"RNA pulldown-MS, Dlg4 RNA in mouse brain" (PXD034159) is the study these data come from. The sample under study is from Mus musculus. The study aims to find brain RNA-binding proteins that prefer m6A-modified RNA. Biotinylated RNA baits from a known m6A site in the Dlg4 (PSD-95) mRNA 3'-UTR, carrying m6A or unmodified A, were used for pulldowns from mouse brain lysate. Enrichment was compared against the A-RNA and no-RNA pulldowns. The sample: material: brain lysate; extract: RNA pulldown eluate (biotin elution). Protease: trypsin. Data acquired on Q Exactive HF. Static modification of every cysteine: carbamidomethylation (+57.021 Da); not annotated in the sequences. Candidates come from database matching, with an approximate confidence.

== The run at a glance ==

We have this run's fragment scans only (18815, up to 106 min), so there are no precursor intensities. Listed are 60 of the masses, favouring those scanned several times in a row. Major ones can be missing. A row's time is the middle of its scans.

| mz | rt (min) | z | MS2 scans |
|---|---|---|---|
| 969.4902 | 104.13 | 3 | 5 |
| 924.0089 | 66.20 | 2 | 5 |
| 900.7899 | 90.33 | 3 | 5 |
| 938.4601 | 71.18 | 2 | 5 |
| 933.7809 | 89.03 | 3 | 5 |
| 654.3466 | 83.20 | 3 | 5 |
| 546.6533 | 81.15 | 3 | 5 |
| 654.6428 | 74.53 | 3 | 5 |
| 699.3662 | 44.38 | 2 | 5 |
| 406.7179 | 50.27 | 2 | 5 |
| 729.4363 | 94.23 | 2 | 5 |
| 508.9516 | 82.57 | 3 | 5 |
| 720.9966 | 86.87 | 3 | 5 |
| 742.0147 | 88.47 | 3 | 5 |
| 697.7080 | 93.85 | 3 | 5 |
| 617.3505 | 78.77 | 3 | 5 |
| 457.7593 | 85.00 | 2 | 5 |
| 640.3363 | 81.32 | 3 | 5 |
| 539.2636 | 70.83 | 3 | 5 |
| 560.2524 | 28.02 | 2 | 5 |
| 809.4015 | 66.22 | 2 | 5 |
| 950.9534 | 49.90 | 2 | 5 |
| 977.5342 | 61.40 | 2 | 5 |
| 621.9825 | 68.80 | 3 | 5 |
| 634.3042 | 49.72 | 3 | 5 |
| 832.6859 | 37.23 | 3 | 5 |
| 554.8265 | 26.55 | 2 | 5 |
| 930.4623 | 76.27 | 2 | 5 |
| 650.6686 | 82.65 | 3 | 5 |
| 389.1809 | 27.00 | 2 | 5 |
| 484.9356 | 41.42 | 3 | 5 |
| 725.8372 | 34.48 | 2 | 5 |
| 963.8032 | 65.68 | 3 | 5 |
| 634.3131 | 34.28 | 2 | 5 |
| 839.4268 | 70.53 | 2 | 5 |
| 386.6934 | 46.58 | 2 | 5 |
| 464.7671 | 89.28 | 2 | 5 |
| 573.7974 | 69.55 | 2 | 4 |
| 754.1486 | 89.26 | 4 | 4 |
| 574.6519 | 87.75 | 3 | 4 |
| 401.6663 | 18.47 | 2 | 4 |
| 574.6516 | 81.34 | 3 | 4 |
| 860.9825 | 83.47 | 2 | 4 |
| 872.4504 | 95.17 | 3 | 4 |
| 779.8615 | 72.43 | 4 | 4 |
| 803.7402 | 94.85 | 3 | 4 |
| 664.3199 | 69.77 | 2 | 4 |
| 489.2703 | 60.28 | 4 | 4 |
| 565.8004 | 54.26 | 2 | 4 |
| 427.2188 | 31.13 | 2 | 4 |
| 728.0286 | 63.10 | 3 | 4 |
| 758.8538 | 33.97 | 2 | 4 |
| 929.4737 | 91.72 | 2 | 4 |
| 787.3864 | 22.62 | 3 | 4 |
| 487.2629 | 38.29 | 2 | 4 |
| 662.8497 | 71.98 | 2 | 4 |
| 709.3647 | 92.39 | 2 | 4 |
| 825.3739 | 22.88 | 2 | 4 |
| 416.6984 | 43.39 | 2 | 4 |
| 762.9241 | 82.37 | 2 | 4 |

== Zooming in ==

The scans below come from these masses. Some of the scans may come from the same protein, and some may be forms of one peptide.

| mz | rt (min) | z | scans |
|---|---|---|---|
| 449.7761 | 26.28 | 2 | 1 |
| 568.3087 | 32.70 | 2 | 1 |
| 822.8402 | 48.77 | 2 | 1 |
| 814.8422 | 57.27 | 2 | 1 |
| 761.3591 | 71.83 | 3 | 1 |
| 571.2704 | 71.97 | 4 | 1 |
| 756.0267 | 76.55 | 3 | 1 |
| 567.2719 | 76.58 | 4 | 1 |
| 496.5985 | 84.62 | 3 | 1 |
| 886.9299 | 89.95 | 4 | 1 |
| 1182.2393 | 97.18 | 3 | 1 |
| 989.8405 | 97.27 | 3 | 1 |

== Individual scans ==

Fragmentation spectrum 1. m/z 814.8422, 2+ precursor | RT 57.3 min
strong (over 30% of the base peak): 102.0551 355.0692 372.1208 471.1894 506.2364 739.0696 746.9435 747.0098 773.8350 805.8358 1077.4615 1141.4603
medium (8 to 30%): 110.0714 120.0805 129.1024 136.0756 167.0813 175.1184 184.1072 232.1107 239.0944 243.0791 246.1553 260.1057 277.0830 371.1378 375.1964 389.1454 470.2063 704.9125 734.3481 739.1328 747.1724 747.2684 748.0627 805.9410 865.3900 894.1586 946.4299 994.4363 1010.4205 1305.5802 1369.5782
Best hit: QMEVM[Oxidation]EMEVMEAR 0.98
Marked peaks: 102.0551 imm E; 175.1184 y1; 232.1107 a2; 243.0791 b2-17; 246.1553 y2; 260.1057 b2; 277.0830 int. M[Oxidation]E; 371.1378 b3-18; 372.1208 b3-17; 375.1964 y3; 389.1454 b3; 470.2063 b4-18; 471.1894 b4-17; 506.2364 y4; 734.3481 y6; 747.2684 b6-17; 805.8358 precursor-18^2+; 865.3900 y7; 994.4363 y8; 1077.4615 y9-64; 1141.4603 y9; 1305.5802 y11-64; 1369.5782 y11

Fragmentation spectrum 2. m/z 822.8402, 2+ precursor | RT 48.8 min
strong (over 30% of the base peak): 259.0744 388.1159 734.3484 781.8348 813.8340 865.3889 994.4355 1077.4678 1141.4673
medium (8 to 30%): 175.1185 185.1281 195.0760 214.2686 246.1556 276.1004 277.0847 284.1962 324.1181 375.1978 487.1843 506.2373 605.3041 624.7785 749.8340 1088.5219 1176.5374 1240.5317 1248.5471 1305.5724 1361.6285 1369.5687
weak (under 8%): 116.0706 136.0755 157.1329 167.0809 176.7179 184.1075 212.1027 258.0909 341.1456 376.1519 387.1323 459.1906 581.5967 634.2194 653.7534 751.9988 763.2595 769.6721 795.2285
Against scan 1, the neutral mass is about 16.00 Da heavier. Shared peaks include that scan's y2, y3, y4, y6, y7, y8, y9 and y11. Moved by the same mass: that scan's b2 to 276.1004.
Best hit: QM[Oxidation]EVM[Oxidation]EMEVMEAR 0.99
Marked peaks: 175.1185 y1; 212.1027 b2-64; 246.1556 y2; 258.0909 b2-18; 259.0744 b2-17; 276.1004 b2; 277.0847 int. M[Oxidation]E; 341.1456 b3-64; 375.1978 y3; 376.1519 int. M[Oxidation]EV; 387.1323 b3-18; 388.1159 b3-17; 487.1843 b4-17; 506.2373 y4; 605.3041 y5; 634.2194 b5-17; 734.3484 y6; 763.2595 b6-17; 813.8340 precursor-18^2+; 865.3889 y7; 994.4355 y8; 1077.4678 y9-64; 1141.4673 y9; 1176.5374 y10-64; 1240.5317 y10; 1305.5724 y11-64; 1369.5687 y11

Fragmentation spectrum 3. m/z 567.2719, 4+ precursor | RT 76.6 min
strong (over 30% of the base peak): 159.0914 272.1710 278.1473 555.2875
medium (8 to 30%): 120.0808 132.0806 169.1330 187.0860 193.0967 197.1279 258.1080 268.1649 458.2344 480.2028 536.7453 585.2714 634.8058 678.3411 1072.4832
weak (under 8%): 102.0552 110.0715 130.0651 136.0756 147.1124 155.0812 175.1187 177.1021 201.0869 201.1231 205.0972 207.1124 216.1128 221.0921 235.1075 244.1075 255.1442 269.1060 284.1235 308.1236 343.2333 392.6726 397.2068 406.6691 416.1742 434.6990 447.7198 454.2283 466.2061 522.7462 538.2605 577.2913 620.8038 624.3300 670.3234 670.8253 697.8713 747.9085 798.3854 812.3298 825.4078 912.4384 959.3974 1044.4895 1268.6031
Best hit: MHFVHCFLPVAEGWPGEPR 0.99
Marked peaks: 102.0552 imm E; 110.0715 imm H; 120.0808 imm F; 155.0812 int. PG; 159.0914 imm W; 169.1330 int. PV-28; 175.1187 y1; 197.1279 int. PV; 201.0869 int. AE; 216.1128 int. GW-28; 244.1075 int. GW; 255.1442 y2-17; 258.1080 int. AEG; 268.1649 int. PVA; 269.1060 b2; 272.1710 y2; 278.1473 y5^2+; 284.1235 int. PGE; 397.2068 int. PVAE; 406.6691 b6^2+; 416.1742 b3; 454.2283 int. PVAEG; 458.2344 y4; 480.2028 b7^2+; 536.7453 b8^2+; 538.2605 y5-17; 555.2875 y5; 585.2714 b9^2+; 634.8058 b10^2+; 670.3234 b11^2+; 670.8253 b11^2+ isotope; 798.3854 y7; 812.3298 b6; 959.3974 b7; 1044.4895 a8; 1072.4832 b8; 1268.6031 b10

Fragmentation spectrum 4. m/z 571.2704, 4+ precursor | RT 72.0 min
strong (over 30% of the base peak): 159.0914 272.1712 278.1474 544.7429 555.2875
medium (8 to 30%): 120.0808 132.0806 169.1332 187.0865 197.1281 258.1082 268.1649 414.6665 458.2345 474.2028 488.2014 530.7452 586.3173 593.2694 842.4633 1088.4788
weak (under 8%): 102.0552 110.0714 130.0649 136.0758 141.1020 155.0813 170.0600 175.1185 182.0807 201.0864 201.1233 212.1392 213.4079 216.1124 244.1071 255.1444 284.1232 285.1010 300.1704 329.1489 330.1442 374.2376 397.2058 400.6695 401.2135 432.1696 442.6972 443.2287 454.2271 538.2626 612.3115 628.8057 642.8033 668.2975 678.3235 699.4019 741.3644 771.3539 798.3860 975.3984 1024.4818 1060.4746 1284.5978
Compared with scan 3, this peptide measures about 15.99 Da heavier. The peaks in common include scan 3's y1, y2, y4, y5, y5^2+ and y7. Moved by the same mass, divided by the ion's charge: that scan's b2 to 285.1010, b3 to 432.1696, b6^2+ to 414.6665, b7 to 975.3984, b7^2+ to 488.2014.
Best hit: M[Oxidation]HFVHCFLPVAEGWPGEPR 0.99
Marked peaks: 102.0552 imm E; 110.0714 imm H; 120.0808 imm F; 155.0813 int. PG; 159.0914 imm W; 169.1332 int. PV-28; 175.1185 y1; 197.1281 int. PV; 201.0864 int. AE; 216.1124 int. GW-28; 244.1071 int. GW; 255.1444 y2-17; 258.1082 int. AEG; 268.1649 int. PVA; 272.1712 y2; 278.1474 y5^2+; 284.1232 int. PGE; 285.1010 b2; 397.2058 int. PVAE; 401.2135 y3; 414.6665 b6^2+; 432.1696 b3; 454.2271 int. PVAEG; 458.2345 y4; 488.2014 b7^2+; 538.2626 y5-17; 544.7429 b8^2+; 555.2875 y5; 593.2694 b9^2+; 642.8033 b10^2+; 668.2975 b5; 678.3235 b11^2+; 741.3644 y6; 771.3539 b13^2+; 798.3860 y7; 975.3984 b7; 1024.4818 b8-64; 1088.4788 b8; 1284.5978 b10

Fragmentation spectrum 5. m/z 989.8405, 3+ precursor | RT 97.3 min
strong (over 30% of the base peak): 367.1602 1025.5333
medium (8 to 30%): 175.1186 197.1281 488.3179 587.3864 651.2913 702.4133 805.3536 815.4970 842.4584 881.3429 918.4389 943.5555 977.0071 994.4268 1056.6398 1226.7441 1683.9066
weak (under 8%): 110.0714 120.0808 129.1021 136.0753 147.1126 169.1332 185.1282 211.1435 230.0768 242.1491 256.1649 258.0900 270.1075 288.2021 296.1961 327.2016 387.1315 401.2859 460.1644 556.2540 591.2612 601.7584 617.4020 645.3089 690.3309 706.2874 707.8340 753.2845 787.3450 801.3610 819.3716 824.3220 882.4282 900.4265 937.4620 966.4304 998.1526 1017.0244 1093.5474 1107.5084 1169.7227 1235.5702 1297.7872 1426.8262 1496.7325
Best hit: VSSSSELDLPPGDPCEAGLLQLDVSLLR 0.99
Marked peaks: 175.1186 y1; 211.1435 int. LP; 242.1491 int. LQ; 258.0900 int. PC; 270.1075 int. PGD; 288.2021 y2; 367.1602 int. PPGD; 387.1315 int. PCE; 401.2859 y3; 488.3179 y4; 587.3864 y5; 690.3309 b7; 702.4133 y6; 787.3450 b8-18; 805.3536 b8; 815.4970 y7; 842.4584 y15^2+; 900.4265 b9-18; 918.4389 b9; 943.5555 y8; 977.0071 y18^2+; 1017.0244 y19-17^2+; 1025.5333 y19^2+; 1056.6398 y9; 1169.7227 y10; 1226.7441 y11; 1297.7872 y12; 1426.8262 y13; 1683.9066 y15

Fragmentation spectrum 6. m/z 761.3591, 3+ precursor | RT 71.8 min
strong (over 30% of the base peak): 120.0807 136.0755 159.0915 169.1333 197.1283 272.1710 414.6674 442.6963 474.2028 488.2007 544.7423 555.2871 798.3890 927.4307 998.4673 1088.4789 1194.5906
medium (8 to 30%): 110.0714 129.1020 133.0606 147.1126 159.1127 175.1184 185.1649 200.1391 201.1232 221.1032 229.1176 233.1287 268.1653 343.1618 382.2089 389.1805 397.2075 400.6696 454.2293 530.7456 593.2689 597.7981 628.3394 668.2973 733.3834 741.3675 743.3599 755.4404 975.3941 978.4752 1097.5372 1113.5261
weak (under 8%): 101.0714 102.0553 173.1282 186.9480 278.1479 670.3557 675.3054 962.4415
Same neutral mass as scan 4, at another charge and at about the same time. Shared peaks include scan 4's b8^2+, b9^2+, y1, y2, y5, y5^2+, y6 and y7.
Best hit: M[Oxidation]HFVHCFLPVAEGWPGEPR 0.99
Marked peaks: 102.0553 imm E; 110.0714 imm H; 120.0807 imm F; 159.0915 imm W; 169.1333 int. PV-28; 175.1184 y1; 197.1283 int. PV; 221.1032 b2-64; 268.1653 int. PVA; 272.1710 y2; 278.1479 y5^2+; 397.2075 int. PVAE; 414.6674 b6^2+; 454.2293 int. PVAEG; 488.2007 b7^2+; 544.7423 b8^2+; 555.2871 y5; 593.2689 b9^2+; 597.7981 y11^2+; 668.2973 b5; 741.3675 y6; 798.3890 y7; 927.4307 y8; 975.3941 b7; 998.4673 y9; 1088.4789 b8; 1097.5372 y10; 1194.5906 y11

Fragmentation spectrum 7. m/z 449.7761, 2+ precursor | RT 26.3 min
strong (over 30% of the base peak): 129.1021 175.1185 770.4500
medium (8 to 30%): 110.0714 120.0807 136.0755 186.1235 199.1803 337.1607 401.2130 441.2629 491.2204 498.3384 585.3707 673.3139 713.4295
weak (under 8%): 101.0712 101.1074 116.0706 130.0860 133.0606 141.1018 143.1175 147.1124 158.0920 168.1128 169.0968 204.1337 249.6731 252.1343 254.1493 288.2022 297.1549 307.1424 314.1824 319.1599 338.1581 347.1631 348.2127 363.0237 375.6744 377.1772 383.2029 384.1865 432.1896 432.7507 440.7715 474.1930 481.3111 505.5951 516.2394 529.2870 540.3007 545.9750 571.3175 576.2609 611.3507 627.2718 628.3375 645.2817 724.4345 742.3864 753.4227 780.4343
Best hit: KGQSPLLR 0.99
Marked peaks: 101.0712 imm Q; 101.1074 a1; 158.0920 y1-17; 168.1128 b2-18; 169.0968 b2-17; 175.1185 y1; 186.1235 b2; 249.6731 y4^2+; 288.2022 y2; 297.1549 b3-17; 314.1824 b3; 348.2127 y6-18^2+; 383.2029 b4-18; 384.1865 b4-17; 401.2130 b4; 440.7715 precursor-18^2+; 441.2629 precursor-17^2+; 481.3111 y4-17; 498.3384 y4; 585.3707 y5; 611.3507 b6; 713.4295 y6; 724.4345 b7; 753.4227 y7-17; 770.4500 y7

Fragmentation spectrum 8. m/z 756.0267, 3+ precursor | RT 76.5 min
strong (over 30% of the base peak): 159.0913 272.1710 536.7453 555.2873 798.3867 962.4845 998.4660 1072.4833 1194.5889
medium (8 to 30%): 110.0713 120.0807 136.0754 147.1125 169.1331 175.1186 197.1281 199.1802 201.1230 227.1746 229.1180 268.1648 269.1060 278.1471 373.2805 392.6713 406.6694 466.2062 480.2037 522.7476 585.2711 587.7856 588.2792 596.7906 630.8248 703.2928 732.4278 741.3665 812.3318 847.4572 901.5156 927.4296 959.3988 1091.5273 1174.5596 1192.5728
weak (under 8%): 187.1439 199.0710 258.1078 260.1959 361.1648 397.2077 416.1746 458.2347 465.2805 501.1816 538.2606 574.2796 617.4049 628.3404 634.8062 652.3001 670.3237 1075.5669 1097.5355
Same neutral mass as scan 3, at another charge and at about the same time. The peaks in common include scan 3's b10^2+, b11^2+, y1, y2, y4, y5, y5^2+ and y7.
Best hit: MHFVHCFLPVAEGWPGEPR 0.99
Marked peaks: 110.0713 imm H; 120.0807 imm F; 159.0913 imm W; 169.1331 int. PV-28; 175.1186 y1; 197.1281 int. PV; 258.1078 int. AEG; 268.1648 int. PVA; 269.1060 b2; 272.1710 y2; 278.1471 y5^2+; 397.2077 int. PVAE; 406.6694 b6^2+; 416.1746 b3; 458.2347 y4; 480.2037 b7^2+; 536.7453 b8^2+; 538.2606 y5-17; 555.2873 y5; 585.2711 b9^2+; 634.8062 b10^2+; 652.3001 b5; 670.3237 b11^2+; 741.3665 y6; 798.3867 y7; 812.3318 b6; 927.4296 y8; 959.3988 b7; 998.4660 y9; 1072.4833 b8; 1097.5355 y10; 1194.5889 y11

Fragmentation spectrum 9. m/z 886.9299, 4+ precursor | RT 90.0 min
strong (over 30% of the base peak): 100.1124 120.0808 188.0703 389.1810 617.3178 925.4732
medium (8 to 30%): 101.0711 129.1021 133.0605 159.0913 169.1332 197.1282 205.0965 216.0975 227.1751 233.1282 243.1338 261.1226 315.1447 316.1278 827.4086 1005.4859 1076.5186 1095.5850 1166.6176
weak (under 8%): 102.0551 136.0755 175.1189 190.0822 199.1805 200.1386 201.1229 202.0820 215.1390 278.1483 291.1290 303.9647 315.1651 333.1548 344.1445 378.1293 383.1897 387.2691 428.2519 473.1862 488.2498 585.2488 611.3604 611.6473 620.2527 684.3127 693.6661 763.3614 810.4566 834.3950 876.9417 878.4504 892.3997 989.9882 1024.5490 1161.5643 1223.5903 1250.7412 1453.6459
Best hit: YKEDNIELAFDDLEPVADDSVAAVDQASHLVR 0.99
Marked peaks: 101.0711 imm Q; 102.0551 imm E; 120.0808 imm F; 136.0755 imm Y; 169.1332 int. PV-28; 175.1189 y1; 197.1282 int. PV; 215.1390 int. IE-28; 243.1338 int. IE; 344.1445 int. DDL; 378.1293 int. FDD; 383.1897 int. PVAD; 387.2691 y3; 473.1862 int. DDLE; 585.2488 int. PVADDS; 611.3604 y5; 617.3178 y18^3+; 763.3614 b6; 810.4566 y7; 827.4086 y16^2+; 876.9417 y17^2+; 892.3997 b7; 925.4732 y8; 989.9882 y19^2+; 1005.4859 b8; 1024.5490 y9; 1076.5186 b9; 1095.5850 y10; 1161.5643 y22^2+; 1166.6176 y11; 1223.5903 b10; 1453.6459 b12

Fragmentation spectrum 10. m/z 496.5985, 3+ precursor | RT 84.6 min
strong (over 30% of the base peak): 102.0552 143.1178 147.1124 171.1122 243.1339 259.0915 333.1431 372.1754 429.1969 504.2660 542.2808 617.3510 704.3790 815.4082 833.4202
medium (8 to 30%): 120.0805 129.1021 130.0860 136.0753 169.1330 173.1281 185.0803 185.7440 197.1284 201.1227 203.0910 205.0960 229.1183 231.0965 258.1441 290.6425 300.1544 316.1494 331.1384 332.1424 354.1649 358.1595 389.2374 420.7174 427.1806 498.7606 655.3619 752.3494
Best hit: AVEELLESLDLEK 0.99
Marked peaks: 102.0552 imm E; 129.1021 y1-18; 130.0860 y1-17; 143.1178 a2; 147.1124 y1; 171.1122 b2; 173.1281 int. SL-28; 201.1227 int. SL; 229.1183 int. VE; 231.0965 int. EE-28; 243.1339 int. EL; 258.1441 y2-18; 259.0915 int. EE; 300.1544 b3; 316.1494 int. SLD; 354.1649 int. EEL-18; 358.1595 int. VEE; 372.1754 int. EEL; 389.2374 y3; 429.1969 b4; 504.2660 y4; 542.2808 b5; 617.3510 y5; 655.3619 b6; 704.3790 y6; 815.4082 y7-18; 833.4202 y7

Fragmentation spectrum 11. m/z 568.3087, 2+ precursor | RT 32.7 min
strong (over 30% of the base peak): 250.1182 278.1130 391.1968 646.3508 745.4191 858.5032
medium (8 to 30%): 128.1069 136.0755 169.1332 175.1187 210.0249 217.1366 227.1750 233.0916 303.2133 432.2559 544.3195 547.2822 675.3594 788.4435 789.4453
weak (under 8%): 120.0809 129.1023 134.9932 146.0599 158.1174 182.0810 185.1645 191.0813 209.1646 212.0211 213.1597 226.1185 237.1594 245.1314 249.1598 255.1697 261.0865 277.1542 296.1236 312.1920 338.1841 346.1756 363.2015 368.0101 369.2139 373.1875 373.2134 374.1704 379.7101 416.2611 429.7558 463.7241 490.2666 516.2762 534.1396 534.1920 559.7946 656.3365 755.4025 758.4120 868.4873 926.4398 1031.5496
Best hit: NYIVVDEKR 0.99
Marked peaks: 136.0755 imm Y; 175.1187 y1; 185.1645 int. IV-28; 213.1597 int. IV; 249.1598 int. YI-28; 250.1182 a2; 261.0865 b2-17; 277.1542 int. YI; 278.1130 b2; 303.2133 y2; 363.2015 a3; 373.1875 b3-18; 373.2134 y6^2+; 374.1704 b3-17; 391.1968 b3; 429.7558 y7^2+; 432.2559 y3; 490.2666 b4; 547.2822 y4; 559.7946 precursor-17^2+; 646.3508 y5; 745.4191 y6; 858.5032 y7

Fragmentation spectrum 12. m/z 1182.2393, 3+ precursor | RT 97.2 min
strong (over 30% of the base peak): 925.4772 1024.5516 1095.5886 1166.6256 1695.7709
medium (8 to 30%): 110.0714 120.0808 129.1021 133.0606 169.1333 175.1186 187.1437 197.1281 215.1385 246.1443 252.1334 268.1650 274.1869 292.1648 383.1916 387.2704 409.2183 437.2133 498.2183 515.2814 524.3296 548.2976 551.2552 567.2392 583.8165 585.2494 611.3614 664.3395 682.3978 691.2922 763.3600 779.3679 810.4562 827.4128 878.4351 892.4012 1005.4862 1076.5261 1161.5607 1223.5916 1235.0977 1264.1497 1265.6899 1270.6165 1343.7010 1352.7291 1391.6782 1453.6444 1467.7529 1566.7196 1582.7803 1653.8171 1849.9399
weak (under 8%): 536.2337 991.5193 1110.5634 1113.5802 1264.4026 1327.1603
Same neutral mass as scan 9, in a different charge state, but 7 min later. Shared peaks include scan 9's y5, y7, y8, y9, y10, y11, y16^2+ and y22^2+.
Best hit: YKEDNIELAFDDLEPVADDSVAAVDQASHLVR 0.99
Marked peaks: 110.0714 imm H; 120.0808 imm F; 169.1333 int. PV-28; 175.1186 y1; 197.1281 int. PV; 268.1650 int. PVA; 274.1869 y2; 292.1648 b2; 383.1916 int. PVAD; 387.2704 y3; 409.2183 int. ASHL; 498.2183 int. PVADD; 524.3296 y4; 536.2337 b4; 548.2976 y10^2+; 583.8165 y11^2+; 585.2494 int. PVADDS; 611.3614 y5; 682.3978 y6; 763.3600 b6; 810.4562 y7; 827.4128 y16^2+; 892.4012 b7; 925.4772 y8; 1005.4862 b8; 1024.5516 y9; 1076.5261 b9; 1095.5886 y10; 1161.5607 y22^2+; 1166.6256 y11; 1223.5916 b10; 1235.0977 y23^2+; 1265.6899 y12; 1270.6165 y24^2+; 1327.1603 y25^2+; 1352.7291 y13; 1391.6782 y26^2+; 1453.6444 b12; 1467.7529 y14; 1566.7196 b13; 1582.7803 y15; 1653.8171 y16; 1695.7709 b14; 1849.9399 y18

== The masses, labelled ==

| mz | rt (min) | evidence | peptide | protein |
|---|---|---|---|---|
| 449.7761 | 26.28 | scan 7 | KGQSPLLR | Myo18a |
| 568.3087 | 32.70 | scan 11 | NYIVVDEKR | Myo18a |
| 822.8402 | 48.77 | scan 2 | QM[Oxidation]EVM[Oxidation]EMEVMEAR | Myo18a |
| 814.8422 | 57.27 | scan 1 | QMEVM[Oxidation]EMEVMEAR | Myo18a |
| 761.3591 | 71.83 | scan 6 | M[Oxidation]HFVHCFLPVAEGWPGEPR | Myo18a |
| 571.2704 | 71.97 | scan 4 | M[Oxidation]HFVHCFLPVAEGWPGEPR | Myo18a |
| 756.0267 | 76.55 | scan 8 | MHFVHCFLPVAEGWPGEPR | Myo18a |
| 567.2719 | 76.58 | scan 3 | MHFVHCFLPVAEGWPGEPR | Myo18a |
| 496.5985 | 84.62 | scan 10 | AVEELLESLDLEK | Myo18a |
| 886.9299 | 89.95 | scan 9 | YKEDNIELAFDDLEPVADDSVAAVDQASHLVR | Myo18a |
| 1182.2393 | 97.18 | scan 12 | YKEDNIELAFDDLEPVADDSVAAVDQASHLVR | Myo18a |
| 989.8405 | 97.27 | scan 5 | VSSSSELDLPPGDPCEAGLLQLDVSLLR | Myo18a |

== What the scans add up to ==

- Scans 1, 2, 3, 4, 5, 6, 7, 8, 9, 10, 11 and 12: 7 peptides of Unconventional myosin-XVIIIa (Myo18a, Q9JMH9). These scans cover residues 833-864, 909-916, 1037-1055, 1062-1089, 1135-1156 and 1335-1347 of its 2050 residues.